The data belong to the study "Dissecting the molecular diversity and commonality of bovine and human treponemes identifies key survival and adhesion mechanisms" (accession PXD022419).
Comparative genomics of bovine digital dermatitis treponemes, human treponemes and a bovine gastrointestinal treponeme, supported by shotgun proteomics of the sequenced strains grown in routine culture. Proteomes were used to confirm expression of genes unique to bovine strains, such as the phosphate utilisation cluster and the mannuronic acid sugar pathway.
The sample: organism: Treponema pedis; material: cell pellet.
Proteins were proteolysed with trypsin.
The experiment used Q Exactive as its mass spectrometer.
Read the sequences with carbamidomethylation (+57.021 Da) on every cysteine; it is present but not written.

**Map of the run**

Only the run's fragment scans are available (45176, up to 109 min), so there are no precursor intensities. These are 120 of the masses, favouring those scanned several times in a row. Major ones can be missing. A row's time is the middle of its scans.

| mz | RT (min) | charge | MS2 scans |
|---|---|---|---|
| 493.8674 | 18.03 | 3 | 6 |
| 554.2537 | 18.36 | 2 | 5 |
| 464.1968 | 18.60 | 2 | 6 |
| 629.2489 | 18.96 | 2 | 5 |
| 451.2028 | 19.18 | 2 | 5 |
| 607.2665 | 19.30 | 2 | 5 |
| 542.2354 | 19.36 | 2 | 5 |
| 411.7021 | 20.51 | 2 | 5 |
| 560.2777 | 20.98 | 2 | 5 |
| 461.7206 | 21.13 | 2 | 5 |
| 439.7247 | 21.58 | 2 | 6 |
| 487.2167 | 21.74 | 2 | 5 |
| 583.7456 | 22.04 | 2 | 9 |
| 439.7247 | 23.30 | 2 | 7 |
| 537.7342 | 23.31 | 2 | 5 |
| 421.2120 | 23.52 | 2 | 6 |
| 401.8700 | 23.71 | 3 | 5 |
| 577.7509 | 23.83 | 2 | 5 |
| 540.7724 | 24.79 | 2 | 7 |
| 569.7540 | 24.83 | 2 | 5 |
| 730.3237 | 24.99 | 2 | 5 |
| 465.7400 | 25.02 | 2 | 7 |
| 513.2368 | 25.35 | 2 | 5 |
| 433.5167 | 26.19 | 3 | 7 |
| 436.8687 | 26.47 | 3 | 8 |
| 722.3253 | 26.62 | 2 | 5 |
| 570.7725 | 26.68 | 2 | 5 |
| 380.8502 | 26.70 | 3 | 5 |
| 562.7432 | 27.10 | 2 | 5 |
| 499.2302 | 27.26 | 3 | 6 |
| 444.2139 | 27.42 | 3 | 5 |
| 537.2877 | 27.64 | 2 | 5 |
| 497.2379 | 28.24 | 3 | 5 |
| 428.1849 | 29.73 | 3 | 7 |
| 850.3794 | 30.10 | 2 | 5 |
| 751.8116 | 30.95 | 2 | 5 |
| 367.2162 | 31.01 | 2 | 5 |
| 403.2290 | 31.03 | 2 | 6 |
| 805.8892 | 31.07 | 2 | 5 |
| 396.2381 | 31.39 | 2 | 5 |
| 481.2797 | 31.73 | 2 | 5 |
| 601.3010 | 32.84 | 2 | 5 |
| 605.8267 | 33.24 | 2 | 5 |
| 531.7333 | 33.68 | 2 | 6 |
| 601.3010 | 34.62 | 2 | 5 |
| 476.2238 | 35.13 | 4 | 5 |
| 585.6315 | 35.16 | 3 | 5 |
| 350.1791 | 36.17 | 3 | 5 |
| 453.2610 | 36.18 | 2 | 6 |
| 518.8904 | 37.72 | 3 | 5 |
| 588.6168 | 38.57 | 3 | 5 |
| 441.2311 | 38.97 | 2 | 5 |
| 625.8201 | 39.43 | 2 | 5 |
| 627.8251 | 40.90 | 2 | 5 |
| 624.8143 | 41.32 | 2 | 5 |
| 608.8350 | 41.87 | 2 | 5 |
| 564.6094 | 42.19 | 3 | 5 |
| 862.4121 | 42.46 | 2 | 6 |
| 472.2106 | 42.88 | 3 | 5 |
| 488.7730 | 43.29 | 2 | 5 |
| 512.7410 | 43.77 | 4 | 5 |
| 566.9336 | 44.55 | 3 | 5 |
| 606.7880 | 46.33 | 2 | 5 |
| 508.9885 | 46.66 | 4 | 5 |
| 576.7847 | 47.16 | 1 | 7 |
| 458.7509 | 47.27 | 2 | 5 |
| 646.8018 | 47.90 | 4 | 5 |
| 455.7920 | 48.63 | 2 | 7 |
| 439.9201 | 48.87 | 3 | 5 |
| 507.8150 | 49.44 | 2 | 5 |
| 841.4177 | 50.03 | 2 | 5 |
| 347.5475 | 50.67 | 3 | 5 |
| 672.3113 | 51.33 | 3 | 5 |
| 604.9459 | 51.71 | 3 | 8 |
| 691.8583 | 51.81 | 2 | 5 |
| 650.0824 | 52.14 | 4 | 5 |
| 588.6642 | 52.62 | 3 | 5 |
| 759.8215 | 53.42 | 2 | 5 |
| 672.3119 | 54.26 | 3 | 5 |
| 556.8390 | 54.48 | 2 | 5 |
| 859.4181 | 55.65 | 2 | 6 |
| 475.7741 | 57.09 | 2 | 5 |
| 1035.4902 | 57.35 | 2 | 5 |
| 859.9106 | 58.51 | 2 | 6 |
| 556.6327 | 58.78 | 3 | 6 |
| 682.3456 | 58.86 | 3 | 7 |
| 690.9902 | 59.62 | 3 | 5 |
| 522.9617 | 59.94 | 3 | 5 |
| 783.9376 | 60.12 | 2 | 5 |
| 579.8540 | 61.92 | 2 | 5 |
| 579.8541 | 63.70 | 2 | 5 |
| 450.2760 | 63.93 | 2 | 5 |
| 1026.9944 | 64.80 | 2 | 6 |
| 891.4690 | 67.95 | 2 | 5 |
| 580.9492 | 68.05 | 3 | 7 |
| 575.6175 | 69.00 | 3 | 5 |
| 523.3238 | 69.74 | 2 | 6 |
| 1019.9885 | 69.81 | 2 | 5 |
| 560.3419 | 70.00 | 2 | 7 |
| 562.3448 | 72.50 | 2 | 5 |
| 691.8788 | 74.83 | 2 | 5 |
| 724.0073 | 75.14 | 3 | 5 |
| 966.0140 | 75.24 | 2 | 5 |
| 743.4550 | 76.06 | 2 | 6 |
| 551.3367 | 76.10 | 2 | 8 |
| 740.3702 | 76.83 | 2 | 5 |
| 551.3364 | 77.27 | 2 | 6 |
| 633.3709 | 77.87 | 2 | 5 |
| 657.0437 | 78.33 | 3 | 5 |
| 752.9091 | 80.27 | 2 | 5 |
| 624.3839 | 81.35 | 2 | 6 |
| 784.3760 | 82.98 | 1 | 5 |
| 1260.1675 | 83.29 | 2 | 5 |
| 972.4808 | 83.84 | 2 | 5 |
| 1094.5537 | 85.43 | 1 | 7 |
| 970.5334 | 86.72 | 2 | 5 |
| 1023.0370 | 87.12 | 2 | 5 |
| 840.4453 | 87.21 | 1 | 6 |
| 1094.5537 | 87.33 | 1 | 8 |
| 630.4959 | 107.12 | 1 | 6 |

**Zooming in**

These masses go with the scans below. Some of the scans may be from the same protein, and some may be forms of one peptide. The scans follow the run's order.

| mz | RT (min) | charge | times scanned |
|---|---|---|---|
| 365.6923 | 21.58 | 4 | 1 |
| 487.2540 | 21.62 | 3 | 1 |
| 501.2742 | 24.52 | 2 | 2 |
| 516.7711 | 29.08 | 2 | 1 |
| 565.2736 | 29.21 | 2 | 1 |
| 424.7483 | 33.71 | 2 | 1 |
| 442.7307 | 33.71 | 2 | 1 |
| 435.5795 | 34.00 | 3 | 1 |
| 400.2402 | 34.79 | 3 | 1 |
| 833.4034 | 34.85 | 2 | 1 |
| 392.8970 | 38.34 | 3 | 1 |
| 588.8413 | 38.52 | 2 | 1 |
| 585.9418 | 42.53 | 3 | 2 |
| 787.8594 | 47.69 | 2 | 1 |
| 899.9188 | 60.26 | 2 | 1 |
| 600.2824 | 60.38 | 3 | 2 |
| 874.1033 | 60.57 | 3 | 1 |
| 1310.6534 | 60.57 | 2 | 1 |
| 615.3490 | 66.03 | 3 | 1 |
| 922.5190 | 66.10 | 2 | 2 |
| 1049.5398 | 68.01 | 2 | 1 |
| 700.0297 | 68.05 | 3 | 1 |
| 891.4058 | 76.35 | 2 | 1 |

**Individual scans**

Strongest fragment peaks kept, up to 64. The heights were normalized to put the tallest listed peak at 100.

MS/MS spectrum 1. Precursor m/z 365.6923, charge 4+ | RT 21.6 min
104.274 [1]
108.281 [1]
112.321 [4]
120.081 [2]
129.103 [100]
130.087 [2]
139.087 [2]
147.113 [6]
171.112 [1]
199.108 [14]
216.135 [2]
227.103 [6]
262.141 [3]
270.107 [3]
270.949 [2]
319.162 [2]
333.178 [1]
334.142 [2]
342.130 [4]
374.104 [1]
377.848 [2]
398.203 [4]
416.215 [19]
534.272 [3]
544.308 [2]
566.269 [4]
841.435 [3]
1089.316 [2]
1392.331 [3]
Assigned peaks:
y1-H2O	129.103
y1-NH3	130.087
y1	147.113
y2	262.141
internal PGD	270.107
y3	319.162
internal PED	342.130
y10³⁺	377.848
y4-H2O	398.203
y4	416.215
y10-CH4SO²⁺	534.272
y5	544.308
y10²⁺	566.269
Plausible peptides: {"ISKPEDM(ox)VKPGDK": 0.99}

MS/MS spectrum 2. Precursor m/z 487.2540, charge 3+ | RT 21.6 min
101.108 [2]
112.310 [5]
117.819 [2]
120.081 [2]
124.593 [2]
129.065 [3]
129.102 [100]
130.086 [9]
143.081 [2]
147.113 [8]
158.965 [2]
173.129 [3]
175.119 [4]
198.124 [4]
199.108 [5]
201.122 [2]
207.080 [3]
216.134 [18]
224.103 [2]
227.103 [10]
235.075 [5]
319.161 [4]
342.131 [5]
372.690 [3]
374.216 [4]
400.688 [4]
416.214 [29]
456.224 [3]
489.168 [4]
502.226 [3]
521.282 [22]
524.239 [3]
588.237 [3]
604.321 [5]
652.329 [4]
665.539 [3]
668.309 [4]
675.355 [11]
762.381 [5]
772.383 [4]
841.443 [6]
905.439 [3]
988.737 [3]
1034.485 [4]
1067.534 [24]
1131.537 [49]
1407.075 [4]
Same neutral mass as scan 1, in a different charge state and at about the same time. Shared peaks include that scan's y1, y3 and y4.
Assigned peaks:
immonium K	101.108
y1-H2O	129.102
y1-NH3	130.086
y1	147.113
a2	173.129
b2	201.122
y3	319.161
internal PED	342.131
y4	416.214
internal PEDM(ox)	489.168
internal PEDM(ox)V	588.237
b6-H2O	652.329
y8-CH4SO	841.443
y8	905.439
y9	1034.485
y10-CH4SO	1067.534
y10	1131.537
Plausible peptides: {"ISKPEDM(ox)VKPGDK": 0.99}

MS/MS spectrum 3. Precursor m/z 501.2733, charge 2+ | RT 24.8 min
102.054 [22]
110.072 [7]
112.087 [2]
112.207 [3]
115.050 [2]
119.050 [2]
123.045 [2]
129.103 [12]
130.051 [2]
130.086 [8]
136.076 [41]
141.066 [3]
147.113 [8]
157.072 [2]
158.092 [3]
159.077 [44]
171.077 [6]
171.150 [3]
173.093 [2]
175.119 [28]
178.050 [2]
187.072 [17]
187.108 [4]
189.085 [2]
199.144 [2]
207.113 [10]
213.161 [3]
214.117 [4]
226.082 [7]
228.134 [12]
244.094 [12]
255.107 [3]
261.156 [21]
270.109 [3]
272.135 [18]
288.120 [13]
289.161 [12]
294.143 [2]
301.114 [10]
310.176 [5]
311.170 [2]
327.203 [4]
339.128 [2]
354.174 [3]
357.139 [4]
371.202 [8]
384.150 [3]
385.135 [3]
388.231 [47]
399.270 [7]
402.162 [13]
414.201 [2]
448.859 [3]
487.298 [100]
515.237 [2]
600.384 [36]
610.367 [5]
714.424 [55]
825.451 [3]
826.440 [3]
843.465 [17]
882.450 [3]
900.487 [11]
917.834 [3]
Assigned peaks:
immonium E	102.054
immonium R-NH3	112.087
b2-H2O	141.066
y1-NH3	158.092
b2	159.077
internal VV-CO	171.150
y1	175.119
internal GE	187.072
internal VV	199.144
internal IV	213.161
internal VN	214.117
internal EN-H2O	226.082
internal NI	228.134
internal EN	244.094
b3-H2O	270.109
y2-NH3	272.135
b3	288.120
y2	289.161
internal GEN	301.114
internal NIV	327.203
y3-NH3	371.202
b4-H2O	384.150
b4-NH3	385.135
y3	388.231
b4	402.162
internal GENI	414.201
y4	487.298
y5	600.384
y6	714.424
y7-H2O	825.451
y7-NH3	826.440
y7	843.465
y8	900.487
Plausible peptides: {"TGENIVVNR": 0.99}

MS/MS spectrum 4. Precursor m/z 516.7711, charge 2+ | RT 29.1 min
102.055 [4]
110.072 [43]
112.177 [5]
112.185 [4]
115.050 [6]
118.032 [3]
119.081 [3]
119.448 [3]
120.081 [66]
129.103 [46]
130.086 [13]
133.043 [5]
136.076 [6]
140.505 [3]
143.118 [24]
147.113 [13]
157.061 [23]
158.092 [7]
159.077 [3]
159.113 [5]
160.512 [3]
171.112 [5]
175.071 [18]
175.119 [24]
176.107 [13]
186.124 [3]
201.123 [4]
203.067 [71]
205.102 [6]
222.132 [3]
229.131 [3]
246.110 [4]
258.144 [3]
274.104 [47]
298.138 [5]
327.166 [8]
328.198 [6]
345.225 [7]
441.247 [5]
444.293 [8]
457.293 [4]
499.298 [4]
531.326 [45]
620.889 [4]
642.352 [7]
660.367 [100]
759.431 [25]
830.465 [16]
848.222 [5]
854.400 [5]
Assigned peaks:
immonium E	102.055
internal AV-CO	143.118
y1-NH3	158.092
internal AV	171.112
a2	175.071
y1	175.119
b2	203.067
y2-NH3	229.131
a3	246.110
b3	274.104
y3-NH3	328.198
y3	345.225
y4	444.293
y5	531.326
y6-H2O	642.352
y6	660.367
y7	759.431
Plausible peptides: {"SDAVESVVAR": 0.99}

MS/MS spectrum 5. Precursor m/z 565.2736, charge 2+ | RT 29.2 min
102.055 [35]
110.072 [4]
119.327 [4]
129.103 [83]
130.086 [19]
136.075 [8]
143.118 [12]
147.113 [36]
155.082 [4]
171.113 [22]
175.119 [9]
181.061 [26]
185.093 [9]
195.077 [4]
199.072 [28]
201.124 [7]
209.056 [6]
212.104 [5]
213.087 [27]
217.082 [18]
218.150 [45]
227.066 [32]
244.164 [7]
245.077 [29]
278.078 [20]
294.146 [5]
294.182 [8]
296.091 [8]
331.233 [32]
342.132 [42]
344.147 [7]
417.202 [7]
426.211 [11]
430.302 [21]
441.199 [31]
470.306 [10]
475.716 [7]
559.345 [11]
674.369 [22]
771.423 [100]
Assigned peaks:
a1	102.055
y1-H2O	129.103
y1-NH3	130.086
y1	147.113
internal PD-CO	185.093
y2-NH3	201.124
internal NP	212.104
internal PD	213.087
a2	217.082
y2	218.150
b2-H2O	227.066
b2	245.077
y3	331.233
internal PDE	342.132
internal DEV	344.147
y4	430.302
internal PDEV	441.199
y5	559.345
y6	674.369
y7	771.423
Plausible peptides: {"EDNPDEVLAK": 0.99}

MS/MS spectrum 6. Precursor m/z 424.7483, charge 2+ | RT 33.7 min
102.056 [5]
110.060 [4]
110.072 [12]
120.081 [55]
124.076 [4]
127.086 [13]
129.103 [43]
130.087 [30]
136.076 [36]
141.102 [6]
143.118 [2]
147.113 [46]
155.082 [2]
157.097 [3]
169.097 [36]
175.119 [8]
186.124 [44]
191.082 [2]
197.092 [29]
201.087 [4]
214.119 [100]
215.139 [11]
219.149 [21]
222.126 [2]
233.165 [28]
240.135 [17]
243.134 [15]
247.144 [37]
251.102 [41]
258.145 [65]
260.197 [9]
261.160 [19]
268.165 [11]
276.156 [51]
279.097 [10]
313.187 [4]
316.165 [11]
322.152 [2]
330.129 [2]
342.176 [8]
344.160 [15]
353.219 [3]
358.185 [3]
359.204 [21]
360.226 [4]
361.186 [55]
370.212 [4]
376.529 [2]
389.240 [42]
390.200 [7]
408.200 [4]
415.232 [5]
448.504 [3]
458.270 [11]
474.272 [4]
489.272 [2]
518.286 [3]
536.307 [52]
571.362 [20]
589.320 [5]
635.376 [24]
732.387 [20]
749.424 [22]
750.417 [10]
Assigned peaks:
immonium E	102.056
immonium F	120.081
y1-H2O	129.103
y1-NH3	130.087
y1	147.113
a2	186.124
b2-NH3	197.092
b2	214.119
internal IE-CO	215.139
internal VF-CO	219.149
internal FI-CO	233.165
internal IE	243.134
internal VF	247.144
y2-H2O	258.145
internal FI	261.160
y2	276.156
b3	313.187
internal VFI	360.226
internal NVF	361.186
y3	389.240
internal FIE	390.200
internal NVFI	474.272
internal VFIE	489.272
y4	536.307
y5	635.376
y6-NH3	732.387
y6	749.424
Plausible peptides: {"VNVFIEK": 0.99}

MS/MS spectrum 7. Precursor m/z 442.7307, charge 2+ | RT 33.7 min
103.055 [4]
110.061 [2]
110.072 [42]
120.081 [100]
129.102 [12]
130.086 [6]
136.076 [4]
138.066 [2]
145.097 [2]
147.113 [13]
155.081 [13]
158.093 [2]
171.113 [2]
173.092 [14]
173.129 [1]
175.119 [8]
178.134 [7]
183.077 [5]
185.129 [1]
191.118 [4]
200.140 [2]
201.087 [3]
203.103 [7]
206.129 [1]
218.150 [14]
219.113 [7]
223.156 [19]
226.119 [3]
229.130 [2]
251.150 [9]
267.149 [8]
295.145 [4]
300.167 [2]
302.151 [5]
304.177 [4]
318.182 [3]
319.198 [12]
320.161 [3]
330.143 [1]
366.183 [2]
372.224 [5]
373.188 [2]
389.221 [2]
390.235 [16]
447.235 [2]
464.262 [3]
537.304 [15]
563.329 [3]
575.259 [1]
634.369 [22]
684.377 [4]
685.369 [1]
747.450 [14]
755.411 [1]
Assigned peaks:
immonium F	120.081
y1-H2O	129.102
y1-NH3	130.086
y1	147.113
a2	173.092
b2-H2O	183.077
internal AF-CO	191.118
y2-H2O	200.140
b2	201.087
y2	218.150
internal AF	219.113
internal FF-CO	267.149
internal FF	295.145
y3	319.198
a3	320.161
b3-H2O	330.143
internal AFF	366.183
y4-H2O	372.224
y4	390.235
y5	537.304
y6	684.377
y7	755.411
Plausible peptides: {"EAFFATAK": 0.99}
Likely also present: HLAVFAAR, charge 2, m/z 442.76; its peaks: y1 175.119, b2 251.150, y4 464.262, y5 563.329, y6 634.369, y7 747.450

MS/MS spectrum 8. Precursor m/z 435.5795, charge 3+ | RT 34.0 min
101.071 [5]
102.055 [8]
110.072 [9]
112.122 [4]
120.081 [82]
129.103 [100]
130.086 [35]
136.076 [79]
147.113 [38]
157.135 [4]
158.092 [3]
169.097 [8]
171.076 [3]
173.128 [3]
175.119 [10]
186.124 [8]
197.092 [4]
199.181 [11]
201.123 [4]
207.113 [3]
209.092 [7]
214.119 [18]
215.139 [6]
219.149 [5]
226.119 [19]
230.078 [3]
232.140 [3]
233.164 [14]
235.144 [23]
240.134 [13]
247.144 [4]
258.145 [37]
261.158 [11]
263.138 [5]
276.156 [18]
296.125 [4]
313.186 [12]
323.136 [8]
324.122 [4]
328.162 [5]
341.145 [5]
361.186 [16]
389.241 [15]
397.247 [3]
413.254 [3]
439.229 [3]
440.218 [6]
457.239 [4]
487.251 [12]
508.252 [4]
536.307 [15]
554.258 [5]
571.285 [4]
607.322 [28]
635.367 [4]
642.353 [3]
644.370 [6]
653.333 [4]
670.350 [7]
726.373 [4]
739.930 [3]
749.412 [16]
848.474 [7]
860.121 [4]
Against scan 6, the neutral mass is about 456.23 Da heavier. Shared peaks include scan 6's b2, y1, y2, y3, y4, y5 and y6.
Assigned peaks:
immonium E	102.055
immonium F	120.081
y1-H2O	129.103
y1-NH3	130.086
y1	147.113
a2	186.124
b2-NH3	197.092
b2	214.119
y2-H2O	258.145
y2	276.156
internal VNV	313.186
internal NVF	361.186
y3	389.241
b4-H2O	439.229
b4-NH3	440.218
b4	457.239
y4	536.307
y5	635.367
a6	642.353
b6-NH3	653.333
b6	670.350
y6	749.412
y7	848.474
Plausible peptides: {"VNDKVNVFIEK": 0.99}

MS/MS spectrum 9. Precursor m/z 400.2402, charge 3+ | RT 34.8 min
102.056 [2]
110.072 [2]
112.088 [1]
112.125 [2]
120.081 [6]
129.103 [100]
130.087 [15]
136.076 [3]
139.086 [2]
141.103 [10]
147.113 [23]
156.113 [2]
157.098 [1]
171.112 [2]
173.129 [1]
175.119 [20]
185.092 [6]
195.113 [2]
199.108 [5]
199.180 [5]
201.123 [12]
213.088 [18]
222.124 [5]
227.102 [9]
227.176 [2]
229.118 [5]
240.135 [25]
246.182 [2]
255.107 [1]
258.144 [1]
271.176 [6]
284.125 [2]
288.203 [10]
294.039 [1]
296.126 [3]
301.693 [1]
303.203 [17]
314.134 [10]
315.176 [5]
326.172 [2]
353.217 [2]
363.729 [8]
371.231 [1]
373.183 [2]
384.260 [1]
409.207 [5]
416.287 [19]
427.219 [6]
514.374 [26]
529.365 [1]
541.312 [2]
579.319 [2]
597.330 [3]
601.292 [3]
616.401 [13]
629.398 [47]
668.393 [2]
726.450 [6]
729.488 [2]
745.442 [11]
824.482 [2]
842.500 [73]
Assigned peaks:
immonium E	102.056
y1-H2O	129.103
y1-NH3	130.087
y1	147.113
a2	201.123
b2	229.118
y2	246.182
internal PES-H2O	296.126
y3	303.203
internal PES	314.134
internal SLLG	371.231
y4	416.287
internal PESL	427.219
y10-H2O²⁺	541.312
y6	616.401
y7	745.442
y8-H2O	824.482
y8	842.500
Plausible peptides: {"VEKPESLLGVK": 0.99}
Likely also present: APDIIIR, charge 2, m/z 399.25; its peaks: y1 175.119, b3 284.125, y2 288.203, y4 514.374, y5 629.398, y6 726.450

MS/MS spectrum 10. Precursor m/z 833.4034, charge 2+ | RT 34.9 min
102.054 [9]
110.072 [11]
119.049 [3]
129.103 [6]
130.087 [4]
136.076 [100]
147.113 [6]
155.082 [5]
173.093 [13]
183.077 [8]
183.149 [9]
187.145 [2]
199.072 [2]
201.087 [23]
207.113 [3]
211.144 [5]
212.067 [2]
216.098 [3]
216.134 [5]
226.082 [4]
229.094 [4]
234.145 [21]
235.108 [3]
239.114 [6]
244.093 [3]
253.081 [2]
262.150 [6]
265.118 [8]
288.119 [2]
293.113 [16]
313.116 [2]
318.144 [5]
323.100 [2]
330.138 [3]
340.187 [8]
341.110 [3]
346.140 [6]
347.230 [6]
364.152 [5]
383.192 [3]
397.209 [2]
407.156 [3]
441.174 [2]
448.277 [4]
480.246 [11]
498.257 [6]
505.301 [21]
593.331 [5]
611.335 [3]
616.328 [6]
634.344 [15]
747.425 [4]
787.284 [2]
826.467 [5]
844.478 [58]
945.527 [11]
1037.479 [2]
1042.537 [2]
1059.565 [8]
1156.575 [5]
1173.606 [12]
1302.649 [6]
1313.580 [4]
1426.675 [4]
Assigned peaks:
a1	102.054
y1-H2O	129.103
y1-NH3	130.087
immonium Y	136.076
y1	147.113
a2	173.093
b2-H2O	183.077
internal PI-CO	183.149
b2	201.087
internal AY-CO	207.113
internal PI	211.144
internal NT	216.098
y2-H2O	216.134
internal EN-H2O	226.082
internal NN	229.094
y2	234.145
internal AY	235.108
internal EN	244.093
internal YE-CO	265.118
internal EGT	288.119
internal YE	293.113
internal NNT	330.138
internal PIE	340.187
b3-H2O	346.140
y3	347.230
b3	364.152
internal PIEG	397.209
internal YEN	407.156
y4	448.277
internal PIEGT	498.257
y5	505.301
y6-H2O	616.328
y6	634.344
y7	747.425
y8-H2O	826.467
y8	844.478
y9	945.527
y10-NH3	1042.537
y10	1059.565
y11-NH3	1156.575
y11	1173.606
y12	1302.649
Plausible peptides: {"EAYENNTPIEGTISK": 0.99}

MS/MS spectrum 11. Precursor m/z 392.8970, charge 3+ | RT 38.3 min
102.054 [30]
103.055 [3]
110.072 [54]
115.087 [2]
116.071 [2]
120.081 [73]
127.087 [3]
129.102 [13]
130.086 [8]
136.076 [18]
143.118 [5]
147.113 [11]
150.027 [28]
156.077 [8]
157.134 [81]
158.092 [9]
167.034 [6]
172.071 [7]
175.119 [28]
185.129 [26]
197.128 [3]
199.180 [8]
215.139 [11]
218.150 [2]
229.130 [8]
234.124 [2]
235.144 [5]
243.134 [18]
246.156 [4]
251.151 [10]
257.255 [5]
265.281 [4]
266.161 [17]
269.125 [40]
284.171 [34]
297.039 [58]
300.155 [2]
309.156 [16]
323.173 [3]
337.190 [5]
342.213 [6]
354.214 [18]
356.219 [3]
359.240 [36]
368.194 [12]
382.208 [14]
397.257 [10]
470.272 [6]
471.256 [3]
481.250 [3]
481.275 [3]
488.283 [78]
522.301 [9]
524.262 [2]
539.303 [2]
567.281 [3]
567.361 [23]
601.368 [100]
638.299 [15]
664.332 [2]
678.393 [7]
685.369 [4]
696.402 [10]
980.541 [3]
Assigned peaks:
immonium E	102.054
immonium H	110.072
y1-H2O	129.102
y1-NH3	130.086
y1	147.113
b2	197.128
y2-H2O	266.161
y2	284.171
b4	368.194
y3	397.257
b5	481.275
y10²⁺	539.303
y5	567.361
y6-H2O	678.393
y6	696.402
y9	980.541
Plausible peptides: {"VPGNIEGLIHK": 0.99}

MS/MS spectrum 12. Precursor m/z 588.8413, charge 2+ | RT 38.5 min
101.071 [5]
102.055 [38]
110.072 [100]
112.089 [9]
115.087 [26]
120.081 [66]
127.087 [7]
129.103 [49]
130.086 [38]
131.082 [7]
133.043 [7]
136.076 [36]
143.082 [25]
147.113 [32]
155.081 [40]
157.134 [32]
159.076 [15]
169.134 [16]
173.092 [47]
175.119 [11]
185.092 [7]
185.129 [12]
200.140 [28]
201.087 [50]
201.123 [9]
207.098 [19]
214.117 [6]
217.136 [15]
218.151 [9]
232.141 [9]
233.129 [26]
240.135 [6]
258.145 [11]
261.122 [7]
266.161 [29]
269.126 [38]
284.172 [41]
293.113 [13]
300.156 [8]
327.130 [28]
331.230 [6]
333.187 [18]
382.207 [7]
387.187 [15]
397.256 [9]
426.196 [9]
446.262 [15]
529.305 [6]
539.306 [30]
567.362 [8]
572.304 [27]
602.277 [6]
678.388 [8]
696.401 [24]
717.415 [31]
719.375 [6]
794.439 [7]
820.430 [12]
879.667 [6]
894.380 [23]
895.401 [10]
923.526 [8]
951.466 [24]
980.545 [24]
The same neutral mass as scan 11, in a different charge state and at about the same time. Shared peaks include that scan's y1, y2, y3, y5, y6, y9 and y10²⁺.
Assigned peaks:
immonium E	102.055
immonium H	110.072
y1-H2O	129.103
y1-NH3	130.086
y1	147.113
a2	169.134
y2-H2O	266.161
internal PGN	269.126
y2	284.172
internal IEG	300.156
internal PGNI	382.207
y3	397.256
y10²⁺	539.306
y5	567.362
y6-H2O	678.388
y6	696.401
y8	923.526
y9	980.545
Plausible peptides: {"VPGNIEGLIHK": 0.99}

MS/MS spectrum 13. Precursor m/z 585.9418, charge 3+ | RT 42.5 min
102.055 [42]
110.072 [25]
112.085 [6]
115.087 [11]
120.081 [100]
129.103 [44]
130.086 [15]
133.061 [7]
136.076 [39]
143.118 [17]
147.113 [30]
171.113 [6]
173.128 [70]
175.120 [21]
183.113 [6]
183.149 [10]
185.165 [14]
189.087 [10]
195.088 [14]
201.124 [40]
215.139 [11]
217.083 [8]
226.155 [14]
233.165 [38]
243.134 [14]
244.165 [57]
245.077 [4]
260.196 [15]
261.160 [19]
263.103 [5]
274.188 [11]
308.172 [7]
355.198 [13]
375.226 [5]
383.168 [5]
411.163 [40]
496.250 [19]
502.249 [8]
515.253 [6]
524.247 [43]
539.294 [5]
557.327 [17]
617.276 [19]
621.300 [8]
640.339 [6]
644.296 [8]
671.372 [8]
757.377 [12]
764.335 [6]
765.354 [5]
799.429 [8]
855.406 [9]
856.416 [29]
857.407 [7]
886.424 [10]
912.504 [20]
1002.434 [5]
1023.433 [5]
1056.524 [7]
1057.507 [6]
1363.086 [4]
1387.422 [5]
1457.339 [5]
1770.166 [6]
Assigned peaks:
immonium E	102.055
immonium H	110.072
immonium F	120.081
y1-H2O	129.103
y1-NH3	130.086
y1	147.113
a2	189.087
b2	217.083
y2-H2O	226.155
y2	244.165
internal GHI	308.172
y3-H2O	355.198
a4	383.168
b4	411.163
a5	496.250
y4	502.249
b5	524.247
y5	617.276
b6	621.300
Plausible peptides: {"SEGHIPLEEFDEEPK": 0.99}

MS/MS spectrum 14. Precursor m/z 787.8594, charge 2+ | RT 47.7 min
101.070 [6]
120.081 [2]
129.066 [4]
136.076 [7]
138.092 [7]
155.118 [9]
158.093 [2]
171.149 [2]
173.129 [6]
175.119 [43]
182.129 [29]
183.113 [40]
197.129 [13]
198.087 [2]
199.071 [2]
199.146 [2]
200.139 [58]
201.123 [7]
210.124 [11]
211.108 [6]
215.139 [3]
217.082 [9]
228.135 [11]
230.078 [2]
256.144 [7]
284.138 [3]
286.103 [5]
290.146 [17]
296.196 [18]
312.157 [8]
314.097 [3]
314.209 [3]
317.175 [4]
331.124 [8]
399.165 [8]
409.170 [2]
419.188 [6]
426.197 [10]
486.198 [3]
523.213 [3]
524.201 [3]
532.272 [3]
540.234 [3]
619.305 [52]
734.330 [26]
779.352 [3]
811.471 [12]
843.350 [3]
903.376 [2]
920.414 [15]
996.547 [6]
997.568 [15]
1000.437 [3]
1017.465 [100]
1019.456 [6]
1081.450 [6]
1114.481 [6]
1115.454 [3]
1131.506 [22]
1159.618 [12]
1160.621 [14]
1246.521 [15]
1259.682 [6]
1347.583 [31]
Assigned peaks:
a1	101.070
y1-NH3	158.093
internal VT-CO	173.129
y1	175.119
internal VT-H2O	183.113
internal TD-H2O	199.071
a2	200.139
internal VT	201.123
b2-H2O	210.124
b2-NH3	211.108
internal TD	217.082
b2	228.135
internal DN	230.078
internal PW-CO	256.144
internal PW	284.138
y2	290.146
b3-NH3	312.157
internal TDN	331.124
internal PWD	399.165
y3	419.188
b4-H2O	426.197
internal PWDS	486.198
y4	532.272
y5	619.305
y6	734.330
prec-NH3²⁺	779.352
y7	920.414
y8-NH3	1000.437
y8	1017.465
y9-NH3	1114.481
y9	1131.506
y11	1347.583
Plausible peptides: {"QVTDNPWDSIEDR": 0.99}

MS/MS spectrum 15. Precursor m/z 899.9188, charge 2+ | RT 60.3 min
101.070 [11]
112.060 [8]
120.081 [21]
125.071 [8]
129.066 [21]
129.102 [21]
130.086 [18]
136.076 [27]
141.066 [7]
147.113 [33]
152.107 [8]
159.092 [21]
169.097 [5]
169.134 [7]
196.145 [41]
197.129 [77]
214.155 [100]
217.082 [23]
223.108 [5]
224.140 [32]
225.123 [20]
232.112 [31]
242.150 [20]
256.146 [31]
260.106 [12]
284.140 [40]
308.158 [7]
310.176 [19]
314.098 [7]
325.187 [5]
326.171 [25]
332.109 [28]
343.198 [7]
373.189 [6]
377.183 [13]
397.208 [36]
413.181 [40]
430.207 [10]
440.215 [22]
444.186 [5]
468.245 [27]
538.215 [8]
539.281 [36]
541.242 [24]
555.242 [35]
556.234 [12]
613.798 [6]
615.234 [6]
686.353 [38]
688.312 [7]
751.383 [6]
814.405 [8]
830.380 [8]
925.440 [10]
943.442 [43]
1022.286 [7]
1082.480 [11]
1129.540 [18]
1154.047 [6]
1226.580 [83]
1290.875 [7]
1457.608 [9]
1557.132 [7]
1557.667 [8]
Assigned peaks:
a1	101.070
immonium F	120.081
y1-H2O	129.102
y1-NH3	130.086
immonium Y	136.076
y1	147.113
immonium W	159.092
a2	214.155
internal TD	217.082
b2-H2O	224.140
b2-NH3	225.123
b2	242.150
internal PW-CO	256.146
internal PW	284.140
y2	310.176
internal TDD-H2O	314.098
b3-H2O	325.187
b3-NH3	326.171
internal TDD	332.109
b3	343.198
internal FAAS	377.183
y3	397.208
internal PWE	413.181
b4-H2O	440.215
internal WEQ	444.186
y4	468.245
y5	539.281
internal PWEQ	541.242
b5-H2O	555.242
b5-NH3	556.234
y10²⁺	613.798
y6	686.353
internal PWEQF	688.312
y7	814.405
y8-H2O	925.440
y8	943.442
y9	1129.540
y10	1226.580
y13	1557.667
Plausible peptides: {"QLTDDPWEQFAASYK": 0.99}

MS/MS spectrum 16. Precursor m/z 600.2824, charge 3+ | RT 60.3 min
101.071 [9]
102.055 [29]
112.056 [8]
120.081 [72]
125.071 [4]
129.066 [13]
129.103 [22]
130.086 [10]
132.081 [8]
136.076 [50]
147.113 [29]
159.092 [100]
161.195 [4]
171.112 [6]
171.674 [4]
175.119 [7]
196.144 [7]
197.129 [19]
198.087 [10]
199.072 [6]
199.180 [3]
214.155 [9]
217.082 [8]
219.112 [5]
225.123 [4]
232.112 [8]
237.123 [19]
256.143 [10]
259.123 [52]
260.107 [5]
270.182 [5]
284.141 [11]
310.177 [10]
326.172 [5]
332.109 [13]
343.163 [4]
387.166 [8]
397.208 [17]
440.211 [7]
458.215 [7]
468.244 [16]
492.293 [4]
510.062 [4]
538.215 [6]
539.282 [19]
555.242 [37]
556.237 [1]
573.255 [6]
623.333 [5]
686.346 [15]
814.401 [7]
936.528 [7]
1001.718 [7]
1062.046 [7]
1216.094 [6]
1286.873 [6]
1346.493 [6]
The same neutral mass as scan 15, at another charge and at about the same time. Shared peaks include scan 15's y1, y2, y3, y4, y5, y6 and y7.
Assigned peaks:
a1	101.071
immonium E	102.055
immonium F	120.081
y1-H2O	129.103
y1-NH3	130.086
immonium Y	136.076
y1	147.113
immonium W	159.092
internal TD-H2O	199.072
a2	214.155
internal TD	217.082
internal FA	219.112
b2-NH3	225.123
internal PW-CO	256.143
internal PW	284.141
y2	310.177
b3-NH3	326.172
internal TDD	332.109
y3	397.208
b4-H2O	440.211
y4	468.244
y5	539.282
b5-H2O	555.242
b5	573.255
y6	686.346
y7	814.401
Plausible peptides: {"QLTDDPWEQFAASYK": 0.99}

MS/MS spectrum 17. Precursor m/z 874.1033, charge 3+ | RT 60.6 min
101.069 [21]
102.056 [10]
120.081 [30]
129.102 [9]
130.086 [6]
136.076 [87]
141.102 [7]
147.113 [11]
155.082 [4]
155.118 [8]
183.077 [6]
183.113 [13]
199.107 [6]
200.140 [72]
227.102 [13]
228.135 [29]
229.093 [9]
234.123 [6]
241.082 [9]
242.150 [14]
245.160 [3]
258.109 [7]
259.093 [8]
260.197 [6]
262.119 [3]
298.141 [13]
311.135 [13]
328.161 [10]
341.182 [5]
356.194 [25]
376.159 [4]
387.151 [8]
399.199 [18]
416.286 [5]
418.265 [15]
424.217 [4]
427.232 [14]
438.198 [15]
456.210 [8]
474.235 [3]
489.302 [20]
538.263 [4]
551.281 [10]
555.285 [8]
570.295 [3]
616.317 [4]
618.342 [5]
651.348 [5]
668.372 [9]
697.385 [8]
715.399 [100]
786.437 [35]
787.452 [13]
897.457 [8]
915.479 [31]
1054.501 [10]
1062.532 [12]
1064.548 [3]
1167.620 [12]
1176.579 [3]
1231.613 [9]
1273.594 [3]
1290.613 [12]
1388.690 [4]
Assigned peaks:
immonium E	102.056
immonium F	120.081
y1-H2O	129.102
y1-NH3	130.086
immonium Y	136.076
y1	147.113
internal PE-CO	199.107
a2	200.140
internal PE	227.102
b2	228.135
internal NN	229.093
internal NF-CO	234.123
internal EE-H2O	241.082
internal IQ	242.150
internal QE	258.109
internal EE	259.093
y2	260.197
internal NF	262.119
internal EAP	298.141
internal QAQ	328.161
b3	356.194
internal NNF	376.159
internal QEE	387.151
y4	418.265
b4	427.232
internal PEAGT	456.210
y5	489.302
b5-NH3	538.263
b5	555.285
y6	618.342
b6-NH3	651.348
b6	668.372
y7-H2O	697.385
y7	715.399
y8	786.437
y9-H2O	897.457
y9	915.479
b9	1054.501
y10	1062.532
y11	1176.579
y12-NH3	1273.594
y12	1290.613
Plausible peptides: {"NIQAQLQEEYLNNFEAPEAGTIK": 0.99}

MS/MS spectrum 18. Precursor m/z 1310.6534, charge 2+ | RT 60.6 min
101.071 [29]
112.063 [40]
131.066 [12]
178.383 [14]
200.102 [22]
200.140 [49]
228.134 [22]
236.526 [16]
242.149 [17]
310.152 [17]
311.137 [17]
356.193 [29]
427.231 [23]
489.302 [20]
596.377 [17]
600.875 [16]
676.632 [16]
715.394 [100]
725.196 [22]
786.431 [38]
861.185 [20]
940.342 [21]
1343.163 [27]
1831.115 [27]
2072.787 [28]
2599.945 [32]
Same neutral mass as scan 17, in a different charge state and at about the same time. Shared peaks include that scan's b2, b3, b4, y5, y7 and y8.
Assigned peaks:
immonium Q	101.071
internal QA	200.102
a2	200.140
b2	228.134
internal IQ	242.149
b3	356.193
b4	427.231
y5	489.302
y7	715.394
y8	786.431
Plausible peptides: {"NIQAQLQEEYLNNFEAPEAGTIK": 0.90}

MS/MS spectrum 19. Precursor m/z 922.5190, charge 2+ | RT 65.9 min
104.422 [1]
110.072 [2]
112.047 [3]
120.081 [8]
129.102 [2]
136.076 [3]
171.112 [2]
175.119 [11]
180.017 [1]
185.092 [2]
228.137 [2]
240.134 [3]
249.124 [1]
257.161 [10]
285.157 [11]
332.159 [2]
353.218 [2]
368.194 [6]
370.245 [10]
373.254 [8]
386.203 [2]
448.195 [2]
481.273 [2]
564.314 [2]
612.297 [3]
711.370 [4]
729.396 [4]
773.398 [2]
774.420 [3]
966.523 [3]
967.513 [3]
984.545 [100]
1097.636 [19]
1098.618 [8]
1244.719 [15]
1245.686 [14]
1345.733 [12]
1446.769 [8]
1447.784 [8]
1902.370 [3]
Assigned peaks:
immonium F	120.081
b2	171.112
y1	175.119
b3	228.137
internal TF	249.124
y2-NH3	257.161
b4	285.157
y3	373.254
b6-H2O	481.273
internal PLSQAD	612.297
b8-H2O	729.396
y7	774.420
y9-H2O	966.523
y9-NH3	967.513
y9	984.545
y10	1097.636
y11	1244.719
y12	1345.733
y13	1446.769
y13 iso1	1447.784
Plausible peptides: {"LGGGLTTFLPLSQADVVR": 0.99}

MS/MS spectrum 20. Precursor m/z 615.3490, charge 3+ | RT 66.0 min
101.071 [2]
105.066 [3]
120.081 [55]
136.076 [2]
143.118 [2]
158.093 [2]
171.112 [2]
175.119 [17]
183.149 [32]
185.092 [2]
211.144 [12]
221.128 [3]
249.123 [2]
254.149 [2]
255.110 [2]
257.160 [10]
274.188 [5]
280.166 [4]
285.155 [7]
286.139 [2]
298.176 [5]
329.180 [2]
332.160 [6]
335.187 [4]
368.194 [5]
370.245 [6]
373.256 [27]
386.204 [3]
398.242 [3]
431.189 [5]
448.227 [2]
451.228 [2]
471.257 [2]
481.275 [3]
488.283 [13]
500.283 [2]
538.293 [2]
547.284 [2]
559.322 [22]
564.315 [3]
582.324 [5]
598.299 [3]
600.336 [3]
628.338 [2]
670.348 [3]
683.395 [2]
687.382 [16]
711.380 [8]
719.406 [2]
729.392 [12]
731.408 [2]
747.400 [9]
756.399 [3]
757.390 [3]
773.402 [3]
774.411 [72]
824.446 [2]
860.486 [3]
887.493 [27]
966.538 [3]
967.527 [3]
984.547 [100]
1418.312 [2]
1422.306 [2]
The same neutral mass as scan 19, at another charge and at about the same time. Shared peaks include that scan's b2, b4, y1, y3, y7 and y9.
Assigned peaks:
immonium Q	101.071
immonium F	120.081
a2	143.118
y1-NH3	158.093
b2	171.112
y1	175.119
internal LP-CO	183.149
internal LP	211.144
internal TF-CO	221.128
internal TF	249.123
y2-NH3	257.160
y2	274.188
y5²⁺	280.166
b4	285.155
internal ADV	286.139
internal PLS	298.176
internal LSQ	329.180
y6-H2O²⁺	335.187
a5	370.245
y3	373.256
b5	398.242
y4-NH3	471.257
b6-H2O	481.275
y4	488.283
y5	559.322
b7-H2O	582.324
b7	600.336
y6-NH3	670.348
y6	687.382
a8	719.406
b8-H2O	729.392
b8	747.400
y7-H2O	756.399
y7-NH3	757.390
y7	774.411
b9	860.486
y8	887.493
y9-H2O	966.538
y9-NH3	967.527
y9	984.547
Plausible peptides: {"LGGGLTTFLPLSQADVVR": 0.99}

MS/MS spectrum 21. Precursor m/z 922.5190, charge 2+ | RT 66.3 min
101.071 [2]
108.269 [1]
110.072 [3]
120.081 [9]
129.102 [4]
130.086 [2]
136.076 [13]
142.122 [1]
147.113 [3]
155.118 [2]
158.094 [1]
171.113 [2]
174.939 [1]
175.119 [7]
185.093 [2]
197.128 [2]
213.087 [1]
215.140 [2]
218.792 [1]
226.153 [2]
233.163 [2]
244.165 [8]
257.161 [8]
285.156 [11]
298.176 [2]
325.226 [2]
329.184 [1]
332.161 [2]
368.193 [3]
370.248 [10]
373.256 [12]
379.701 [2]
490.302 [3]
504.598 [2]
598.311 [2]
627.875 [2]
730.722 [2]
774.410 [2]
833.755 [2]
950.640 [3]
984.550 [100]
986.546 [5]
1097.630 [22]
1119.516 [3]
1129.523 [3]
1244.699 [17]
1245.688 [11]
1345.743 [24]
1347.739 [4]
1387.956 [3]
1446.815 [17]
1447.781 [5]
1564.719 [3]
Same precursor as scan 19 and at about the same time. The peaks in common include scan 19's b4, y1, y3, y7, y9, y10, y11 and y12.
Assigned peaks:
immonium Q	101.071
immonium F	120.081
y1-NH3	158.094
b2	171.113
y1	175.119
internal LT-H2O	197.128
internal LT	215.140
y2-NH3	257.161
b4	285.156
internal PLS	298.176
internal LSQ	329.184
y3	373.256
y7	774.410
y9	984.550
y10	1097.630
y11	1244.699
y12	1345.743
Plausible peptides: {"LGGGLTTFLPLSQADVVR": 0.99}

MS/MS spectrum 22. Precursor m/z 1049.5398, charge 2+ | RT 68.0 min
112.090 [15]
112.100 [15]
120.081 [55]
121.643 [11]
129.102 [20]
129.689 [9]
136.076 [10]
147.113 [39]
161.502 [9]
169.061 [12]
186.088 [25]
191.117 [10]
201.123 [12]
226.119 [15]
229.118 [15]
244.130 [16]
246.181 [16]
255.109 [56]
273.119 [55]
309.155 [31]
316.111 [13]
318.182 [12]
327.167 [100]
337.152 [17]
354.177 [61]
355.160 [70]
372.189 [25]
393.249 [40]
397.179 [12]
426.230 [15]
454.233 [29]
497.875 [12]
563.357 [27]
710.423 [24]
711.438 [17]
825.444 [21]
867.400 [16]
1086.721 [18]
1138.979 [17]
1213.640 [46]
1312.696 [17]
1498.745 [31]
Assigned peaks:
immonium F	120.081
y1-H2O	129.102
y1	147.113
b2-NH3	169.061
b2	186.088
internal SI	201.123
internal GSV-H2O	226.119
internal VE	229.118
internal GSV	244.130
y2	246.181
b3-H2O	255.109
b3	273.119
internal EGE	316.111
internal FGI	318.182
b4-H2O	354.177
b4-NH3	355.160
b4	372.189
y3	393.249
b5-NH3	454.233
y5	563.357
y6	710.423
y7	825.444
y11	1213.640
y12	1312.696
Plausible peptides: {"QGSVVEGEVSSITDFGIFVK": 0.99}

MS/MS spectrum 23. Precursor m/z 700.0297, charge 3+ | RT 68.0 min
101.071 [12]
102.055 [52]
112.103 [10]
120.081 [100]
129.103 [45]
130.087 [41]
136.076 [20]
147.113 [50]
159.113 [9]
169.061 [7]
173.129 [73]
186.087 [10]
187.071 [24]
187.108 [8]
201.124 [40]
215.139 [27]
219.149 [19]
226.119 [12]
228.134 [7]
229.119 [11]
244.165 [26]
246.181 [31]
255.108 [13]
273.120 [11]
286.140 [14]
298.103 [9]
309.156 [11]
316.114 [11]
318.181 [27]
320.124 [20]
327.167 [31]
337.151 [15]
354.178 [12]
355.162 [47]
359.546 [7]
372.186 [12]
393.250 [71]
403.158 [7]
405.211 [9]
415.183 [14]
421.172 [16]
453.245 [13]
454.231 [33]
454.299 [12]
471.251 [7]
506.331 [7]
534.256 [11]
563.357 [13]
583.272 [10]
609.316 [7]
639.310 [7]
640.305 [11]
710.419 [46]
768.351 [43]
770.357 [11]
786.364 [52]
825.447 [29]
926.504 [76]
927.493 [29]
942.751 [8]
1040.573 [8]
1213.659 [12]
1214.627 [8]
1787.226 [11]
Same neutral mass as scan 22, at another charge and at about the same time. Shared peaks include that scan's b4, y1, y2, y3, y5, y6, y7 and y11.
Assigned peaks:
a1	101.071
immonium E	102.055
immonium F	120.081
y1-H2O	129.103
y1-NH3	130.087
y1	147.113
internal SV-CO	159.113
b2-NH3	169.061
internal SI-CO	173.129
b2	186.087
internal EG	187.071
internal SV	187.108
internal SI	201.124
internal IT	215.139
internal VE	229.119
y2	246.181
b3-H2O	255.108
b3	273.120
internal VEG	286.140
internal EGE-H2O	298.103
internal EGE	316.114
internal FGI	318.181
internal DFG	320.124
b4-H2O	354.178
b4-NH3	355.162
b4	372.186
y3	393.250
internal VEGE	415.183
internal TDFG	421.172
b5-H2O	453.245
b5-NH3	454.231
b5	471.251
y4	506.331
y5	563.357
b6-NH3	583.272
b7-H2O	639.310
b7-NH3	640.305
y6	710.419
b8-H2O	768.351
b8	786.364
y7	825.447
y8	926.504
y11	1213.659
Plausible peptides: {"QGSVVEGEVSSITDFGIFVK": 0.99}

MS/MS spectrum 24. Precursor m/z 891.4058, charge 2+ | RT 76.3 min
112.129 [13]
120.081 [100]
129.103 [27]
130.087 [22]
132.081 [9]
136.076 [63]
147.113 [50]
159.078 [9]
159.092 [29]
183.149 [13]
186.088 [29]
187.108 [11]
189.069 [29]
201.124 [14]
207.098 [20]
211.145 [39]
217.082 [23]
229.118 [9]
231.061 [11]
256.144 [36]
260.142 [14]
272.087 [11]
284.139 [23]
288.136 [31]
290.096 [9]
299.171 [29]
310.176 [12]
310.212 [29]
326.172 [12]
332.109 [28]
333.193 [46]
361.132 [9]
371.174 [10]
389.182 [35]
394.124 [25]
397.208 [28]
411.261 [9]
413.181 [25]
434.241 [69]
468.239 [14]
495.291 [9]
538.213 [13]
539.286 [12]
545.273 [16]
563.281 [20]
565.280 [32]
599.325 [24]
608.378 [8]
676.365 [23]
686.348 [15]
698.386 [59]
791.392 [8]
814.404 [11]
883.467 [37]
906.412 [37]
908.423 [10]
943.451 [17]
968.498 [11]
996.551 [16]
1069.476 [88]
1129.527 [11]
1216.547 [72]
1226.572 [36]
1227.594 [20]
Against scan 15, the neutral mass is about 17.03 Da lighter. Shared peaks include scan 15's y3, y4, y5, y6, y7, y8, y9 and y10. Moved by the same mass: that scan's b3 to 326.172.
Assigned peaks:
immonium F	120.081
y1-H2O	129.103
y1-NH3	130.087
immonium Y	136.076
y1	147.113
immonium W	159.092
y2	310.176
b3	326.172
internal TDD	332.109
y3	397.208
internal PWE	413.181
y4	468.239
b5-H2O	538.213
y5	539.286
y9²⁺	565.280
y6	686.348
y7	814.404
y8	943.451
y9	1129.527
y10	1226.572
Plausible peptides: {"(pyro)-QLTDDPWEQFAASYK": 0.99}
Likely also present: MGVTPLVGQIASSDVFYDDLETWK, charge 3, m/z 891.11; its peaks: b2 189.069, b3 288.136, y2 333.193, b4 389.182, y3 434.241, y4 563.281, b6 599.325, y5 676.365, b7 698.386, y6 791.392, b9 883.467, b10 996.551, y8 1069.476, y9 1216.547

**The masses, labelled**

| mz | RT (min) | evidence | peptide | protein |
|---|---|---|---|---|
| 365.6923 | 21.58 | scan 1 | ISKPEDM(ox)VKPGDK | cmk |
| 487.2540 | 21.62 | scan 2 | ISKPEDM(ox)VKPGDK | cmk |
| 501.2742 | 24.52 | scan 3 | TGENIVVNR | cmk |
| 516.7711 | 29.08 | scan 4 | SDAVESVVAR | cmk |
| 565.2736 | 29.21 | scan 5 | EDNPDEVLAK | cmk |
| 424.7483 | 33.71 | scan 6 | VNVFIEK | cmk |
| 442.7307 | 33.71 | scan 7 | EAFFATAK | cmk |
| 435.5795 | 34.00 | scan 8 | VNDKVNVFIEK | cmk |
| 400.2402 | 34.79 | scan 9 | VEKPESLLGVK | cmk |
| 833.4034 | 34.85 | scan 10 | EAYENNTPIEGTISK | cmk |
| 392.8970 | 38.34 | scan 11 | VPGNIEGLIHK | cmk |
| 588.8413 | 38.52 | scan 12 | VPGNIEGLIHK | cmk |
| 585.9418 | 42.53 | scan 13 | SEGHIPLEEFDEEPK | cmk |
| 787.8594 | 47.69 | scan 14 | QVTDNPWDSIEDR | cmk |
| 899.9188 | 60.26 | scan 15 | QLTDDPWEQFAASYK | cmk |
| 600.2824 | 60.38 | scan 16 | QLTDDPWEQFAASYK | cmk |
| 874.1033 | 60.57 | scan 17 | NIQAQLQEEYLNNFEAPEAGTIK | cmk |
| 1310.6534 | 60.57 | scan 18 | NIQAQLQEEYLNNFEAPEAGTIK | cmk |
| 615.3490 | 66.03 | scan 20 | LGGGLTTFLPLSQADVVR | cmk |
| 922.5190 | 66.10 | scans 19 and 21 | LGGGLTTFLPLSQADVVR | cmk |
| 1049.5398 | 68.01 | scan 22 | QGSVVEGEVSSITDFGIFVK | cmk |
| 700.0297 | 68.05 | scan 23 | QGSVVEGEVSSITDFGIFVK | cmk |
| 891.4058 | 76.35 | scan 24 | (pyro)-QLTDDPWEQFAASYK | cmk |

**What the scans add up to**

- Scans 1, 2, 3, 4, 5, 6, 7, 8, 9, 10, 11, 12, 13, 14, 15, 16, 17, 18, 19, 20, 21, 22, 23 and 24: 16 peptides of Cytidylate kinase (cmk, S6A0W4, Treponema pedis). These scans cover residues 95-104, 242-264, 284-309, 335-349, 359-387, 401-409, 422-429, 554-566, 587-599, 674-719 and 727-736 of its 799 residues.